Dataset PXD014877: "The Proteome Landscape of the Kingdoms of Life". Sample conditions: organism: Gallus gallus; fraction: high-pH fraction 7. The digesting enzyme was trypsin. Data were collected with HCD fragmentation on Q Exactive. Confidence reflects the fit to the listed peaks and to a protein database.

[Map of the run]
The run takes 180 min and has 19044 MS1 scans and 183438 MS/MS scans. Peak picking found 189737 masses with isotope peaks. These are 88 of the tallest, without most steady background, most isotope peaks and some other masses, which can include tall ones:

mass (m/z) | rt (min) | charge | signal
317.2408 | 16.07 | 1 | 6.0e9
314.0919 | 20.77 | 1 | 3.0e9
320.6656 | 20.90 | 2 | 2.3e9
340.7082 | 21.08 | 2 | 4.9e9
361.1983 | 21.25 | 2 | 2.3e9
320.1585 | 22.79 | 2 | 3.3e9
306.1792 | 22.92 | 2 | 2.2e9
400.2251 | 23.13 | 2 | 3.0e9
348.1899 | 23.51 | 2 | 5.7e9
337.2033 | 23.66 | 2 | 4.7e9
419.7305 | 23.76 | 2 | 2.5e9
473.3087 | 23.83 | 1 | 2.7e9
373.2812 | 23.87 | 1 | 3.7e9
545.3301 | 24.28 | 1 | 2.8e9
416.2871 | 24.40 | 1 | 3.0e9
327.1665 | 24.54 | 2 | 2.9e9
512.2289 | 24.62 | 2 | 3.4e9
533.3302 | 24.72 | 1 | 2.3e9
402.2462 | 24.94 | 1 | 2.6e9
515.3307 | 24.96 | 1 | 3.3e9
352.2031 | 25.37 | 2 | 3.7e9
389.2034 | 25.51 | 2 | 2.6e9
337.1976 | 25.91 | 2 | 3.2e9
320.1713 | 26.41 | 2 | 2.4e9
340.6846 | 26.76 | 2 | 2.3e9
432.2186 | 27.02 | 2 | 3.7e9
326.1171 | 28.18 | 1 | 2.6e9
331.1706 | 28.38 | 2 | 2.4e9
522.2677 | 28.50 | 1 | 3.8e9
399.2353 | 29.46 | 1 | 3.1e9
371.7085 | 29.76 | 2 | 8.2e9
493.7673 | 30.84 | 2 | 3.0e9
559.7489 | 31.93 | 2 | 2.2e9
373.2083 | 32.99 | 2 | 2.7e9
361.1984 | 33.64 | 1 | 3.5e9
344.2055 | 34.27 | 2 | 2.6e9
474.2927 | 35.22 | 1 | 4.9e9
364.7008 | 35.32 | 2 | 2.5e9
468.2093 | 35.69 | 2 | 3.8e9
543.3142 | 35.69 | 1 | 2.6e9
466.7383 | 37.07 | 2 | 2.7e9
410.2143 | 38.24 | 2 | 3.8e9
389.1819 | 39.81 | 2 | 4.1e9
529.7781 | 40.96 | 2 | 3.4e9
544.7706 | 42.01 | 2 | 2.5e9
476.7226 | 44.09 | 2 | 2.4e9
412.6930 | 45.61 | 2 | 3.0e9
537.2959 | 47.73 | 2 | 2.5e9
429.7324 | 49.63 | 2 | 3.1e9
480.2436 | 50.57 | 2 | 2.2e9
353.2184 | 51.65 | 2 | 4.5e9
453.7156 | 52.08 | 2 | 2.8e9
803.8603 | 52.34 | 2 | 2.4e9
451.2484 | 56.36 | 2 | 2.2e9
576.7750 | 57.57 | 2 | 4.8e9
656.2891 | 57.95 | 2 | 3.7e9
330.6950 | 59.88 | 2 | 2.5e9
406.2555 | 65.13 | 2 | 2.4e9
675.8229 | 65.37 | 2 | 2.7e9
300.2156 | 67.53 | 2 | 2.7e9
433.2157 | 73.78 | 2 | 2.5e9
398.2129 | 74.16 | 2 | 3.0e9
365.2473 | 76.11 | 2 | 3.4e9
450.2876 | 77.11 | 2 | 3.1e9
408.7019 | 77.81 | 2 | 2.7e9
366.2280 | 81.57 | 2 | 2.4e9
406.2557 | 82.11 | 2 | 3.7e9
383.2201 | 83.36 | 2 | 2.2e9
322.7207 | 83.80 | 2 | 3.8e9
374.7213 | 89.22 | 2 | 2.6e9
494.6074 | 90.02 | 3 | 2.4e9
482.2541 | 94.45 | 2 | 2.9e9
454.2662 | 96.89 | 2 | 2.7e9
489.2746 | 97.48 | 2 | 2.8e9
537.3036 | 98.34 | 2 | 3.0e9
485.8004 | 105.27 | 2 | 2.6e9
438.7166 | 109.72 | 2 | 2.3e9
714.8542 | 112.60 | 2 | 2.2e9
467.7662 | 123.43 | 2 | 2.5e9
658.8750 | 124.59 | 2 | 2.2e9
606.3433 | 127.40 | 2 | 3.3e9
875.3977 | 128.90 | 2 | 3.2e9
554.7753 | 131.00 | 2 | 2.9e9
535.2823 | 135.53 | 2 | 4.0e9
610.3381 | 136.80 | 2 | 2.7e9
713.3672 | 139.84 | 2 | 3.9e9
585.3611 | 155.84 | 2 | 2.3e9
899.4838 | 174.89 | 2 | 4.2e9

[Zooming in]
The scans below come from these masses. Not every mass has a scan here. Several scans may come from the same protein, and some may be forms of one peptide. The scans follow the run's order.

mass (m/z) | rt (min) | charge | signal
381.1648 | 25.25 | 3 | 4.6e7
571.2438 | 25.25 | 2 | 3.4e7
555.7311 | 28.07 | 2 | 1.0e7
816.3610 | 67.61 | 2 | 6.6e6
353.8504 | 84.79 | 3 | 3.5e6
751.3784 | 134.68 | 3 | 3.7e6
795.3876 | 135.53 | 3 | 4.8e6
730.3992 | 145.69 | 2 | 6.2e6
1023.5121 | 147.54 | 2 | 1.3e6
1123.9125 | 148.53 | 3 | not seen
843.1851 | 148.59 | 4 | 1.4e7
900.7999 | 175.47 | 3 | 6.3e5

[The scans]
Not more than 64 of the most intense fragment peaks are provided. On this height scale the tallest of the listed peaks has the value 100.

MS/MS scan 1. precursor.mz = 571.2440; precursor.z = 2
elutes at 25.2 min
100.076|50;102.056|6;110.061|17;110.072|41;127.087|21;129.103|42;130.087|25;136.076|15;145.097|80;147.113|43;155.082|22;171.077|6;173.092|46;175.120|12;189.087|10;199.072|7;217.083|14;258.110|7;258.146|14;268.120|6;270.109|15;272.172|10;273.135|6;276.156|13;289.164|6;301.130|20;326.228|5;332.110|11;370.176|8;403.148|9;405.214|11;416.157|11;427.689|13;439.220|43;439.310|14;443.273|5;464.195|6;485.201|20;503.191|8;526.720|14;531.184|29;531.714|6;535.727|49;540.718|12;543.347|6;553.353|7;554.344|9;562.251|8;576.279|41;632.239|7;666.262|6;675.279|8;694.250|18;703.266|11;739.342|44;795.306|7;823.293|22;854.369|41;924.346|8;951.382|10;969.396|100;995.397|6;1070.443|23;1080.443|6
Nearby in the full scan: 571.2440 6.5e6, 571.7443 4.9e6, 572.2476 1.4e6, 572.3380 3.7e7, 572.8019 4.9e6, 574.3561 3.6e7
Proposed peptides:
1. ATDDYHYEK (99%)
Fragment matches:
100.076|50 unassigned;102.056|6 immonium E;110.061|17 unassigned;110.072|41 immonium H;127.087|21 unassigned;129.103|42 y1-H2O;130.087|25 y1-NH3;136.076|15 immonium Y;145.097|80 a2;147.113|43 y1;155.082|22 b2-H2O;171.077|6 unassigned;173.092|46 b2;175.120|12 unassigned;189.087|10 internal-TD-CO;199.072|7 internal-TD-H2O;217.083|14 internal-TD;258.110|7 unassigned;258.146|14 y2-H2O;268.120|6 unassigned;270.109|15 b3-H2O;272.172|10 unassigned;273.135|6 internal-YH-CO;276.156|13 y2;289.164|6 unassigned;301.130|20 internal-YH;326.228|5 unassigned;332.110|11 internal-TDD;370.176|8 y5++;403.148|9 b4;405.214|11 unassigned;416.157|11 internal-DYH;427.689|13 y6++;439.220|43 y3;439.310|14 unassigned;443.273|5 unassigned;464.195|6 internal-YHY;485.201|20 y7++;503.191|8 unassigned;526.720|14 y8-H2O++;531.184|29 internal-DDYH;531.714|6 unassigned;535.727|49 y8++;540.718|12 unassigned;543.347|6 unassigned;553.353|7 unassigned;554.344|9 unassigned;562.251|8 unassigned;576.279|41 y4;632.239|7 unassigned;666.262|6 unassigned;675.279|8 a6;694.250|18 unassigned;703.266|11 b6;739.342|44 y5;795.306|7 unassigned;823.293|22 unassigned;854.369|41 y6;924.346|8 unassigned;951.382|10 y7-H2O;969.396|100 y7;995.397|6 unassigned;1070.443|23 y8;1080.443|6 unassigned

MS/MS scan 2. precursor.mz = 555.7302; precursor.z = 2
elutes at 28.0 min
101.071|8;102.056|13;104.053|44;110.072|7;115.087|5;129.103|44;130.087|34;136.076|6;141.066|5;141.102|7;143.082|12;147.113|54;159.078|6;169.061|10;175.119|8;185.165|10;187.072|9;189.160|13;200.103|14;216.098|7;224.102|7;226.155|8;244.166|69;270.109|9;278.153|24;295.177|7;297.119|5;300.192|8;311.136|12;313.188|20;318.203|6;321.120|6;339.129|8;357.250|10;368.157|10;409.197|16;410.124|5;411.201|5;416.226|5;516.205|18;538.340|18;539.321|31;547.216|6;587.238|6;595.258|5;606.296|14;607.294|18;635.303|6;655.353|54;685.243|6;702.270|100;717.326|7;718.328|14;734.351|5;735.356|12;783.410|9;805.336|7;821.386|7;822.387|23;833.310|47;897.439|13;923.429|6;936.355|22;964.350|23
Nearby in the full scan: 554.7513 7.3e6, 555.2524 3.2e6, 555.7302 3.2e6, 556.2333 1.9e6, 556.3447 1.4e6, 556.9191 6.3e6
Proposed peptides:
1. RDEDADMMK (98%)
Fragment matches:
101.071|8 unassigned;102.056|13 immonium E;104.053|44 immonium M;110.072|7 unassigned;115.087|5 unassigned;129.103|44 y1-H2O;130.087|34 y1-NH3;136.076|6 unassigned;141.066|5 unassigned;141.102|7 unassigned;143.082|12 unassigned;147.113|54 y1;159.078|6 unassigned;169.061|10 unassigned;175.119|8 unassigned;185.165|10 unassigned;187.072|9 unassigned;189.160|13 unassigned;200.103|14 unassigned;216.098|7 unassigned;224.102|7 unassigned;226.155|8 unassigned;244.166|69 unassigned;270.109|9 unassigned;278.153|24 y2;295.177|7 unassigned;297.119|5 unassigned;300.192|8 unassigned;311.136|12 unassigned;313.188|20 unassigned;318.203|6 unassigned;321.120|6 unassigned;339.129|8 unassigned;357.250|10 unassigned;368.157|10 unassigned;409.197|16 y3;410.124|5 unassigned;411.201|5 unassigned;416.226|5 unassigned;516.205|18 b4;538.340|18 unassigned;539.321|31 unassigned;547.216|6 precursor-NH3++;587.238|6 b5;595.258|5 y5;606.296|14 unassigned;607.294|18 unassigned;635.303|6 unassigned;655.353|54 unassigned;685.243|6 b6-NH3;702.270|100 b6;717.326|7 unassigned;718.328|14 unassigned;734.351|5 unassigned;735.356|12 unassigned;783.410|9 unassigned;805.336|7 unassigned;821.386|7 unassigned;822.387|23 unassigned;833.310|47 b7;897.439|13 unassigned;923.429|6 unassigned;936.355|22 a8;964.350|23 b8

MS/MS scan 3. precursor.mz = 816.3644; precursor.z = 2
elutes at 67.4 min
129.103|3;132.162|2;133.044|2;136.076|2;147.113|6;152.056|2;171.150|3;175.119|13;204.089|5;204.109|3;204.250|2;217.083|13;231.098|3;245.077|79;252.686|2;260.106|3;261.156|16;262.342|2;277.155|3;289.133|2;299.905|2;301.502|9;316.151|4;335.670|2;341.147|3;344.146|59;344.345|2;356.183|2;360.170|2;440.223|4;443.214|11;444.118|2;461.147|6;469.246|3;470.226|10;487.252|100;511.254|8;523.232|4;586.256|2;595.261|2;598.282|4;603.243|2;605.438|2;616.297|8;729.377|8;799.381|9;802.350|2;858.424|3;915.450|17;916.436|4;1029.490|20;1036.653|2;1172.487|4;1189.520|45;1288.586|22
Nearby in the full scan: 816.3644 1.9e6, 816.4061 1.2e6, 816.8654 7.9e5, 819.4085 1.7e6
Proposed peptides:
1. DEVVC(+57.02)NGELEPENK (99%)
Fragment matches:
129.103|3 y1-H2O;132.162|2 unassigned;133.044|2 immonium C(cam);136.076|2 unassigned;147.113|6 y1;152.056|2 unassigned;171.150|3 unassigned;175.119|13 unassigned;204.089|5 unassigned;204.109|3 unassigned;204.250|2 unassigned;217.083|13 a2;231.098|3 unassigned;245.077|79 b2;252.686|2 unassigned;260.106|3 internal-VC(+57.02);261.156|16 y2;262.342|2 unassigned;277.155|3 unassigned;289.133|2 unassigned;299.905|2 unassigned;301.502|9 unassigned;316.151|4 a3;335.670|2 unassigned;341.147|3 internal-PEN;344.146|59 b3;344.345|2 unassigned;356.183|2 unassigned;360.170|2 unassigned;440.223|4 unassigned;443.214|11 b4;444.118|2 unassigned;461.147|6 internal-C(+57.02)NGE;469.246|3 y4-H2O;470.226|10 y4-NH3;487.252|100 y4;511.254|8 unassigned;523.232|4 unassigned;586.256|2 y10-H2O++;595.261|2 y10++;598.282|4 y5-H2O;603.243|2 b5;605.438|2 unassigned;616.297|8 y5;729.377|8 y6;799.381|9 unassigned;802.350|2 unassigned;858.424|3 y7;915.450|17 y8;916.436|4 unassigned;1029.490|20 y9;1036.653|2 unassigned;1172.487|4 y10-NH3;1189.520|45 y10;1288.586|22 y11

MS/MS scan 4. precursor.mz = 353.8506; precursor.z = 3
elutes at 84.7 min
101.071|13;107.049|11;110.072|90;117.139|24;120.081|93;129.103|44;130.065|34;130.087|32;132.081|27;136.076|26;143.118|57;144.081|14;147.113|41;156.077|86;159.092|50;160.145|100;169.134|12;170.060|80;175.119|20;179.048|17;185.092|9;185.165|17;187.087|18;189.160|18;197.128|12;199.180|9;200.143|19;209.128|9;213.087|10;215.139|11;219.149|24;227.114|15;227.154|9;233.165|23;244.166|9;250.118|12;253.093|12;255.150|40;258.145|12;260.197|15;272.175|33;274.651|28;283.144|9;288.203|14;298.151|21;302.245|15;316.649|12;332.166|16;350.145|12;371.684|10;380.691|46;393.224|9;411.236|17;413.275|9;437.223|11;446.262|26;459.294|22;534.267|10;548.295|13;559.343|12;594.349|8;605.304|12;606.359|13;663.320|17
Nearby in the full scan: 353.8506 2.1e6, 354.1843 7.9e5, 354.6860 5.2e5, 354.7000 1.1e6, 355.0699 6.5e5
Proposed peptides:
1. WLPDHLAAH (99%)
Fragment matches:
101.071|13 unassigned;107.049|11 unassigned;110.072|90 immonium H;117.139|24 unassigned;120.081|93 unassigned;129.103|44 unassigned;130.065|34 unassigned;130.087|32 unassigned;132.081|27 unassigned;136.076|26 unassigned;143.118|57 unassigned;144.081|14 unassigned;147.113|41 unassigned;156.077|86 y1;159.092|50 immonium W;160.145|100 unassigned;169.134|12 unassigned;170.060|80 unassigned;175.119|20 unassigned;179.048|17 unassigned;185.092|9 unassigned;185.165|17 unassigned;187.087|18 unassigned;189.160|18 unassigned;197.128|12 unassigned;199.180|9 unassigned;200.143|19 unassigned;209.128|9 unassigned;213.087|10 unassigned;215.139|11 unassigned;219.149|24 unassigned;227.114|15 y2;227.154|9 unassigned;233.165|23 unassigned;244.166|9 unassigned;250.118|12 unassigned;253.093|12 unassigned;255.150|40 unassigned;258.145|12 unassigned;260.197|15 unassigned;272.175|33 a2;274.651|28 y5++;283.144|9 unassigned;288.203|14 unassigned;298.151|21 y3;302.245|15 unassigned;316.649|12 unassigned;332.166|16 y6++;350.145|12 internal-PDH;371.684|10 y7-H2O++;380.691|46 y7++;393.224|9 y4-H2O;411.236|17 y4;413.275|9 unassigned;437.223|11 unassigned;446.262|26 unassigned;459.294|22 unassigned;534.267|10 internal-PDHLA;548.295|13 y5;559.343|12 unassigned;594.349|8 unassigned;605.304|12 internal-PDHLAA;606.359|13 unassigned;663.320|17 y6

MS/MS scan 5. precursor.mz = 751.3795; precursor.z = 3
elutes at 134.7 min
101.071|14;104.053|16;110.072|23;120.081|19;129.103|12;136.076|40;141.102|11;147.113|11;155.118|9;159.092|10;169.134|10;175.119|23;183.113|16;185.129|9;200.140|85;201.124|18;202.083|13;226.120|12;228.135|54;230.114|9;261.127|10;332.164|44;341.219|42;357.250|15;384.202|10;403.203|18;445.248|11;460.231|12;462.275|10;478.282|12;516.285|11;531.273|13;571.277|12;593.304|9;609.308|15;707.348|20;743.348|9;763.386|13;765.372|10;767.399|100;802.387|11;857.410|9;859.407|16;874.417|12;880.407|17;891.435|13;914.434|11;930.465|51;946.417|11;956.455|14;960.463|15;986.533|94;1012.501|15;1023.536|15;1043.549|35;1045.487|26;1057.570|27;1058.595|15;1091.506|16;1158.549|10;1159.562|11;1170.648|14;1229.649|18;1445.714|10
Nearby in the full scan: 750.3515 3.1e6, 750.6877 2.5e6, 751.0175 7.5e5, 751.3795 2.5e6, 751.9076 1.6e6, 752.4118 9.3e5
Proposed peptides:
1. NLLYSSQSESVLYPVC(+57.02)HVR via the M+1 peak (99%)
Fragment matches:
101.071|14 immonium Q;104.053|16 unassigned;110.072|23 immonium H;120.081|19 unassigned;129.103|12 unassigned;136.076|40 immonium Y;141.102|11 unassigned;147.113|11 unassigned;155.118|9 unassigned;159.092|10 unassigned;169.134|10 unassigned;175.119|23 y1;183.113|16 unassigned;185.129|9 unassigned;200.140|85 a2;201.124|18 unassigned;202.083|13 unassigned;226.120|12 unassigned;228.135|54 b2;230.114|9 unassigned;261.127|10 unassigned;332.164|44 unassigned;341.219|42 b3;357.250|15 unassigned;384.202|10 y6++;403.203|18 unassigned;445.248|11 unassigned;460.231|12 unassigned;462.275|10 unassigned;478.282|12 unassigned;516.285|11 unassigned;531.273|13 unassigned;571.277|12 y4;593.304|9 unassigned;609.308|15 unassigned;707.348|20 unassigned;743.348|9 unassigned;763.386|13 unassigned;765.372|10 unassigned;767.399|100 y6;802.387|11 unassigned;857.410|9 unassigned;859.407|16 unassigned;874.417|12 unassigned;880.407|17 unassigned;891.435|13 unassigned;914.434|11 unassigned;930.465|51 y7;946.417|11 unassigned;956.455|14 unassigned;960.463|15 unassigned;986.533|94 unassigned;1012.501|15 y17++;1023.536|15 unassigned;1043.549|35 y8;1045.487|26 unassigned;1057.570|27 unassigned;1058.595|15 unassigned;1091.506|16 b10-H2O;1158.549|10 unassigned;1159.562|11 unassigned;1170.648|14 unassigned;1229.649|18 y10;1445.714|10 y12

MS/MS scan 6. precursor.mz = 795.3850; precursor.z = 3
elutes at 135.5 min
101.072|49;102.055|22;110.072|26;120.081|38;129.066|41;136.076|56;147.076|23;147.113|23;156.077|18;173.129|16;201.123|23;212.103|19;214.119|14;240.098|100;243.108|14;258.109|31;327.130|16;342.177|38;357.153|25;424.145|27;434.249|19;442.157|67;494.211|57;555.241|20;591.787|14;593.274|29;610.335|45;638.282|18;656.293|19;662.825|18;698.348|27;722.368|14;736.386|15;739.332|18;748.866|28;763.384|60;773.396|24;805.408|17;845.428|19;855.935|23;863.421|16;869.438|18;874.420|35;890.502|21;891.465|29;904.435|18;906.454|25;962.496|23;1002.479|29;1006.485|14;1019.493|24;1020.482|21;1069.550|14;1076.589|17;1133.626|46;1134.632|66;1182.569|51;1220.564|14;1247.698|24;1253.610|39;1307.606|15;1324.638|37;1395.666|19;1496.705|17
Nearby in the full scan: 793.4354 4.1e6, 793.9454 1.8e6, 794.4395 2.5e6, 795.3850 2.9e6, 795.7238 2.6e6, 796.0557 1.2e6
Proposed peptides:
1. EQSDLTTLTAAAYQQGLVHSGGH (99%)
Fragment matches:
101.072|49 immonium Q;102.055|22 a1;110.072|26 immonium H;120.081|38 unassigned;129.066|41 unassigned;136.076|56 immonium Y;147.076|23 unassigned;147.113|23 unassigned;156.077|18 y1;173.129|16 unassigned;201.123|23 unassigned;212.103|19 unassigned;214.119|14 internal-AAA;240.098|100 b2-H2O;243.108|14 unassigned;258.109|31 b2;327.130|16 b3-H2O;342.177|38 unassigned;357.153|25 y4;424.145|27 unassigned;434.249|19 unassigned;442.157|67 b4-H2O;494.211|57 y5;555.241|20 b5-H2O;591.787|14 y11++;593.274|29 y6;610.335|45 unassigned;638.282|18 unassigned;656.293|19 b6-H2O;662.825|18 y13++;698.348|27 y14++;722.368|14 unassigned;736.386|15 unassigned;739.332|18 unassigned;748.866|28 y15++;763.384|60 y8;773.396|24 unassigned;805.408|17 y16++;845.428|19 unassigned;855.935|23 y17++;863.421|16 unassigned;869.438|18 unassigned;874.420|35 y9-NH3;890.502|21 unassigned;891.465|29 unassigned;904.435|18 unassigned;906.454|25 y18++;962.496|23 unassigned;1002.479|29 y10-NH3;1006.485|14 unassigned;1019.493|24 y10;1020.482|21 unassigned;1069.550|14 unassigned;1076.589|17 unassigned;1133.626|46 unassigned;1134.632|66 unassigned;1182.569|51 y11;1220.564|14 unassigned;1247.698|24 unassigned;1253.610|39 y12;1307.606|15 y13-NH3;1324.638|37 y13;1395.666|19 y14;1496.705|17 unassigned

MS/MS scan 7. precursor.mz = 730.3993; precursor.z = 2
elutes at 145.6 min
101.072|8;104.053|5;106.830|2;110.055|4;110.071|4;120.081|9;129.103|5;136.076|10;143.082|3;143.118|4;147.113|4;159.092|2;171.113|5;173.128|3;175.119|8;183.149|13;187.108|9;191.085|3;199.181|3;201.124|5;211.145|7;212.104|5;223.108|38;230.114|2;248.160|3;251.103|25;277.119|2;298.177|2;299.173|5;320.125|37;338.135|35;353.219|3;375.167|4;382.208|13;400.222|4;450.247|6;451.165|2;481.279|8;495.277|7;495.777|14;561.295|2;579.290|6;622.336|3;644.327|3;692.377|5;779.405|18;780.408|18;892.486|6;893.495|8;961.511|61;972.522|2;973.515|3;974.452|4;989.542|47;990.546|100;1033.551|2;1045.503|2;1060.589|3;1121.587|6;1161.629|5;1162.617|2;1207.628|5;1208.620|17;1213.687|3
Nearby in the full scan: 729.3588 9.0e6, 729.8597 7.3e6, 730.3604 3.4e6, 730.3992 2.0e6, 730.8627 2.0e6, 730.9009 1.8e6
Proposed peptides:
1. GLQTVPLESFVNR (99%)
Fragment matches:
101.072|8 immonium Q;104.053|5 unassigned;106.830|2 unassigned;110.055|4 unassigned;110.071|4 unassigned;120.081|9 immonium F;129.103|5 unassigned;136.076|10 unassigned;143.082|3 unassigned;143.118|4 a2;147.113|4 unassigned;159.092|2 unassigned;171.113|5 b2;173.128|3 unassigned;175.119|8 y1;183.149|13 unassigned;187.108|9 unassigned;191.085|3 unassigned;199.181|3 unassigned;201.124|5 unassigned;211.145|7 unassigned;212.104|5 unassigned;223.108|38 unassigned;230.114|2 unassigned;248.160|3 unassigned;251.103|25 unassigned;277.119|2 unassigned;298.177|2 unassigned;299.173|5 b3;320.125|37 unassigned;338.135|35 unassigned;353.219|3 unassigned;375.167|4 unassigned;382.208|13 b4-H2O;400.222|4 b4;450.247|6 unassigned;451.165|2 unassigned;481.279|8 b5-H2O;495.277|7 unassigned;495.777|14 unassigned;561.295|2 unassigned;579.290|6 unassigned;622.336|3 y5;644.327|3 unassigned;692.377|5 unassigned;779.405|18 unassigned;780.408|18 unassigned;892.486|6 unassigned;893.495|8 unassigned;961.511|61 y8;972.522|2 unassigned;973.515|3 unassigned;974.452|4 unassigned;989.542|47 unassigned;990.546|100 unassigned;1033.551|2 unassigned;1045.503|2 unassigned;1060.589|3 y9;1121.587|6 unassigned;1161.629|5 y10;1162.617|2 unassigned;1207.628|5 unassigned;1208.620|17 unassigned;1213.687|3 unassigned

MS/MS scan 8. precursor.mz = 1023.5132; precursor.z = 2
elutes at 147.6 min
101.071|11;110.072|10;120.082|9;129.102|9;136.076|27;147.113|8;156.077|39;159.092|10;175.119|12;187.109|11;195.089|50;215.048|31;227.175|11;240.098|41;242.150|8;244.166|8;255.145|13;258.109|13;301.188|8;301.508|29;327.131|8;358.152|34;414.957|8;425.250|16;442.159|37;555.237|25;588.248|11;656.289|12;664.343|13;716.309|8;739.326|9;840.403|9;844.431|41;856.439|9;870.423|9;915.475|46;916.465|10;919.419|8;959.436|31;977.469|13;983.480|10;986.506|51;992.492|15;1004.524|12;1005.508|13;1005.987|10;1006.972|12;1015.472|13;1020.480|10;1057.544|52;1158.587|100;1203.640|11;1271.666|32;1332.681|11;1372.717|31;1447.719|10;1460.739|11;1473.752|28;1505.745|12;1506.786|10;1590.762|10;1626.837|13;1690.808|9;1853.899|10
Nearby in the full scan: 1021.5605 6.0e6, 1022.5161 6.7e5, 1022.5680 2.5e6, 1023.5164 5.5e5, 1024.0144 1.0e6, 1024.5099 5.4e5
Compared with scan 6, the neutral mass is about 338.12 Da lighter. Recurring here: scan 6's b2 and y1. Moved by the same mass: scan 6's y6 to 255.15 (y2 here), y11 to 844.43 (y7 here), y12 to 915.48 (y8 here), y13 to 986.51 (y9 here), y14 to 1057.54 (y10 here).
Proposed peptides:
1. EQSDLTTLTAAAYQQGLVH (99%)
Fragment matches:
101.071|11 immonium Q;110.072|10 immonium H;120.082|9 unassigned;129.102|9 unassigned;136.076|27 immonium Y;147.113|8 unassigned;156.077|39 y1;159.092|10 unassigned;175.119|12 unassigned;187.109|11 unassigned;195.089|50 unassigned;215.048|31 unassigned;227.175|11 unassigned;240.098|41 b2-H2O;242.150|8 unassigned;244.166|8 unassigned;255.145|13 y2;258.109|13 b2;301.188|8 unassigned;301.508|29 unassigned;327.131|8 b3-H2O;358.152|34 unassigned;414.957|8 unassigned;425.250|16 y4;442.159|37 b4-H2O;555.237|25 b5-H2O;588.248|11 unassigned;656.289|12 b6-H2O;664.343|13 y6-NH3;716.309|8 unassigned;739.326|9 unassigned;840.403|9 unassigned;844.431|41 y7;856.439|9 unassigned;870.423|9 b8-H2O;915.475|46 y8;916.465|10 unassigned;919.419|8 unassigned;959.436|31 unassigned;977.469|13 unassigned;983.480|10 unassigned;986.506|51 y9;992.492|15 unassigned;1004.524|12 unassigned;1005.508|13 unassigned;1005.987|10 unassigned;1006.972|12 unassigned;1015.472|13 unassigned;1020.480|10 unassigned;1057.544|52 y10;1158.587|100 y11;1203.640|11 unassigned;1271.666|32 y12;1332.681|11 unassigned;1372.717|31 y13;1447.719|10 unassigned;1460.739|11 unassigned;1473.752|28 unassigned;1505.745|12 unassigned;1506.786|10 unassigned;1590.762|10 unassigned;1626.837|13 unassigned;1690.808|9 unassigned;1853.899|10 unassigned

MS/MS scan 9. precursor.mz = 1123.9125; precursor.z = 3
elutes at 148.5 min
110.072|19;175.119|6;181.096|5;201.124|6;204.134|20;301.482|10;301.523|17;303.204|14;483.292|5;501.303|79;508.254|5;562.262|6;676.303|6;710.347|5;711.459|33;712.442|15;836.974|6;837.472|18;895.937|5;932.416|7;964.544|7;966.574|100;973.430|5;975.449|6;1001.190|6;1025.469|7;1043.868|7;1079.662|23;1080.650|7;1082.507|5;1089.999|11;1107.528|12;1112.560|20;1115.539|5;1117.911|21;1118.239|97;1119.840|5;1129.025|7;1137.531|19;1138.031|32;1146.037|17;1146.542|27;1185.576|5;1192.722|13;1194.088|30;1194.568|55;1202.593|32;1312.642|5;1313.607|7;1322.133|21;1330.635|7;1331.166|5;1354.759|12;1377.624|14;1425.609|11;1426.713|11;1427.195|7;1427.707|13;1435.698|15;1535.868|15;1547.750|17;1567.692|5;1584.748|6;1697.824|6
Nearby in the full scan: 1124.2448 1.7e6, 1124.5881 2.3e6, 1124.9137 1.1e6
Proposed peptides:
1. QLEHANQQSGFSDAALHNTQLLPSAPLPTVGK (90%)
Fragment matches:
110.072|19 immonium H;175.119|6 unassigned;181.096|5 unassigned;201.124|6 internal-TV;204.134|20 y2;301.482|10 unassigned;301.523|17 unassigned;303.204|14 y3;483.292|5 y5-H2O;501.303|79 y5;508.254|5 b4;562.262|6 b5-NH3;676.303|6 b6-NH3;710.347|5 unassigned;711.459|33 unassigned;712.442|15 unassigned;836.974|6 y16++;837.472|18 unassigned;895.937|5 unassigned;932.416|7 b8-NH3;964.544|7 y19++;966.574|100 y10;973.430|5 unassigned;975.449|6 unassigned;1001.190|6 unassigned;1025.469|7 b19++;1043.868|7 unassigned;1079.662|23 y11;1080.650|7 unassigned;1082.507|5 unassigned;1089.999|11 unassigned;1107.528|12 unassigned;1112.560|20 unassigned;1115.539|5 unassigned;1117.911|21 precursor-H2O+++;1118.239|97 precursor-NH3+++;1119.840|5 unassigned;1129.025|7 unassigned;1137.531|19 b21-NH3++;1138.031|32 b21-NH3++ isotope;1146.037|17 b21++;1146.542|27 b21++ isotope;1185.576|5 unassigned;1192.722|13 y12;1194.088|30 b22-NH3++;1194.568|55 unassigned;1202.593|32 b22++;1312.642|5 unassigned;1313.607|7 unassigned;1322.133|21 unassigned;1330.635|7 unassigned;1331.166|5 unassigned;1354.759|12 unassigned;1377.624|14 unassigned;1425.609|11 b13-NH3;1426.713|11 b27-NH3++;1427.195|7 unassigned;1427.707|13 unassigned;1435.698|15 unassigned;1535.868|15 y15;1547.750|17 unassigned;1567.692|5 b15-NH3;1584.748|6 unassigned;1697.824|6 unassigned

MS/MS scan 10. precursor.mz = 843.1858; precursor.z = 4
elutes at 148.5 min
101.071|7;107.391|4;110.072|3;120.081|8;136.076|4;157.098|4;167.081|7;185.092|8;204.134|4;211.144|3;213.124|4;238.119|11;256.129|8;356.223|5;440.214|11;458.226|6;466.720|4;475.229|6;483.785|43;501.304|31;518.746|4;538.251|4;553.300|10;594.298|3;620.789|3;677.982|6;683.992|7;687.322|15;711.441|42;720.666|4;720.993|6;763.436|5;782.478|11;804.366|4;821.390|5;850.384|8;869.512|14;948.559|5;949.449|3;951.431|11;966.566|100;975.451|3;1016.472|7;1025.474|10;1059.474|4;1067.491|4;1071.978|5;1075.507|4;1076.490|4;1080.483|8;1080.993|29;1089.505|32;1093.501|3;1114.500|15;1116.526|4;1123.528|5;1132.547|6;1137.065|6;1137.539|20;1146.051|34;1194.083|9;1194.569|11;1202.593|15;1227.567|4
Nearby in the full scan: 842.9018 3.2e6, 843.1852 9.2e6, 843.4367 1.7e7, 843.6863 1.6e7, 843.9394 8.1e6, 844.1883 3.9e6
Same neutral mass as scan 9, in a different charge state and at about the same time. The peaks in common include scan 9's b19++, b21++, b22++, y2, y5 and y10.
Proposed peptides:
1. QLEHANQQSGFSDAALHNTQLLPSAPLPTVGK (90%)
Fragment matches:
101.071|7 a1;107.391|4 unassigned;110.072|3 immonium H;120.081|8 immonium F;136.076|4 unassigned;157.098|4 internal-VG;167.081|7 internal-PS-H2O;185.092|8 internal-PS;204.134|4 y2;211.144|3 internal-LP;213.124|4 unassigned;238.119|11 internal-PSA-H2O;256.129|8 internal-PSA;356.223|5 y7++;440.214|11 unassigned;458.226|6 unassigned;466.720|4 b8-NH3++;475.229|6 b8++;483.785|43 y10++;501.304|31 y5;518.746|4 b9++;538.251|4 b10-H2O++;553.300|10 unassigned;594.298|3 unassigned;620.789|3 b11++;677.982|6 unassigned;683.992|7 b19+++;687.322|15 unassigned;711.441|42 y7;720.666|4 unassigned;720.993|6 unassigned;763.436|5 unassigned;782.478|11 y8;804.366|4 b7-NH3;821.390|5 b7;850.384|8 unassigned;869.512|14 y9;948.559|5 y10-H2O;949.449|3 b8;951.431|11 unassigned;966.566|100 y10;975.451|3 unassigned;1016.472|7 b19-H2O++;1025.474|10 b19++;1059.474|4 unassigned;1067.491|4 unassigned;1071.978|5 unassigned;1075.507|4 unassigned;1076.490|4 b10-NH3;1080.483|8 unassigned;1080.993|29 b20-NH3++;1089.505|32 b20++;1093.501|3 b10;1114.500|15 unassigned;1116.526|4 unassigned;1123.528|5 unassigned;1132.547|6 unassigned;1137.065|6 unassigned;1137.539|20 b21-NH3++;1146.051|34 b21++;1194.083|9 b22-NH3++;1194.569|11 unassigned;1202.593|15 b22++;1227.567|4 unassigned

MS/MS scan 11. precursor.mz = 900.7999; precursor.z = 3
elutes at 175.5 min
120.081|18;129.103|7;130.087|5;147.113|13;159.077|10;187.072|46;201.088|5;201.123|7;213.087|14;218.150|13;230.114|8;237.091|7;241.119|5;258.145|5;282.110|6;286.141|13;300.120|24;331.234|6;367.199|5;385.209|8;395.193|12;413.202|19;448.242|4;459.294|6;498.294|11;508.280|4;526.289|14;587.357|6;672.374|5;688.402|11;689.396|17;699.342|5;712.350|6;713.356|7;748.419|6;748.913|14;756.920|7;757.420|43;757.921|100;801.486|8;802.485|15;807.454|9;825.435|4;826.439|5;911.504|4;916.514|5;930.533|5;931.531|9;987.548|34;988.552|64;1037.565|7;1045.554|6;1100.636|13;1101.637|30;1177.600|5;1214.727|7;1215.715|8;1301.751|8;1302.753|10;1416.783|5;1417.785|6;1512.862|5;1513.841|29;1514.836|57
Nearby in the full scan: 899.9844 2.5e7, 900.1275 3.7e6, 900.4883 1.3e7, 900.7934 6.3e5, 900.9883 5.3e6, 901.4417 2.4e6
Proposed peptides:
1. APLGAELSVAAGVAEGQMENILQEATK via the M+3 peak (60%)
Fragment matches:
120.081|18 unassigned;129.103|7 y1-H2O;130.087|5 y1-NH3;147.113|13 y1;159.077|10 unassigned;187.072|46 unassigned;201.088|5 unassigned;201.123|7 unassigned;213.087|14 unassigned;218.150|13 unassigned;230.114|8 unassigned;237.091|7 unassigned;241.119|5 unassigned;258.145|5 unassigned;282.110|6 unassigned;286.141|13 unassigned;300.120|24 unassigned;331.234|6 unassigned;367.199|5 unassigned;385.209|8 unassigned;395.193|12 unassigned;413.202|19 unassigned;448.242|4 y4;459.294|6 unassigned;498.294|11 unassigned;508.280|4 unassigned;526.289|14 unassigned;587.357|6 unassigned;672.374|5 unassigned;688.402|11 unassigned;689.396|17 unassigned;699.342|5 unassigned;712.350|6 unassigned;713.356|7 unassigned;748.419|6 unassigned;748.913|14 unassigned;756.920|7 unassigned;757.420|43 unassigned;757.921|100 unassigned;801.486|8 unassigned;802.485|15 unassigned;807.454|9 unassigned;825.435|4 unassigned;826.439|5 unassigned;911.504|4 unassigned;916.514|5 y8;930.533|5 unassigned;931.531|9 unassigned;987.548|34 unassigned;988.552|64 unassigned;1037.565|7 b12;1045.554|6 y9;1100.636|13 unassigned;1101.637|30 unassigned;1177.600|5 unassigned;1214.727|7 unassigned;1215.715|8 unassigned;1301.751|8 unassigned;1302.753|10 unassigned;1416.783|5 unassigned;1417.785|6 unassigned;1512.862|5 unassigned;1513.841|29 unassigned;1514.836|57 unassigned

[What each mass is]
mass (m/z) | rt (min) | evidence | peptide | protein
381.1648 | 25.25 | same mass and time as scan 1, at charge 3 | ATDDYHYEK | C9orf78 (or a close relative)
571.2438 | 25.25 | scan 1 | ATDDYHYEK | C9orf78 (or a close relative)
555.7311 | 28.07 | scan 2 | RDEDADMMK | C9orf78 (or a close relative)
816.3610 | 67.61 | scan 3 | DEVVC(+57.02)NGELEPENK | MTMR3
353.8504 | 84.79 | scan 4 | WLPDHLAAH | MTMR3
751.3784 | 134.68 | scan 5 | NLLYSSQSESVLYPVC(+57.02)HVR via the M+1 peak | MTMR3
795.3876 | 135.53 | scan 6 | EQSDLTTLTAAAYQQGLVHSGGH | GPS2
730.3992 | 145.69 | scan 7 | GLQTVPLESFVNR | MTMR3
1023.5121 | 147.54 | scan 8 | EQSDLTTLTAAAYQQGLVH | GPS2
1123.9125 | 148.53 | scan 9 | QLEHANQQSGFSDAALHNTQLLPSAPLPTVGK | GPS2
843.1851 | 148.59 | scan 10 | QLEHANQQSGFSDAALHNTQLLPSAPLPTVGK | GPS2
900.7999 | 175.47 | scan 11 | APLGAELSVAAGVAEGQMENILQEATK via the M+3 peak (uncertain) | MTMR3, if the peptide is right

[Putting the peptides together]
- Scans 1 and 2: 2 peptides of Splicing factor C9orf78 (C9orf78, Q9NZ63, Homo sapiens). These scans cover residues 109-117 and 273-281 of its 289 residues. Each could also come from a close relative.
- Scans 3, 4, 5 and 7: 4 peptides of phosphatidylinositol-3,5-bisphosphate 3-phosphatase (MTMR3, A0A8V0X4W3). These scans cover residues 600-618, 835-847, 974-987 and 1166-1174 of its 1248 residues. Scan 11 may belong here too.
- Scans 6, 8, 9 and 10: 3 peptides of G protein pathway suppressor 2 (GPS2, A0A8V0WZU1). These scans cover residues 167-189 and 310-341 of its 398 residues.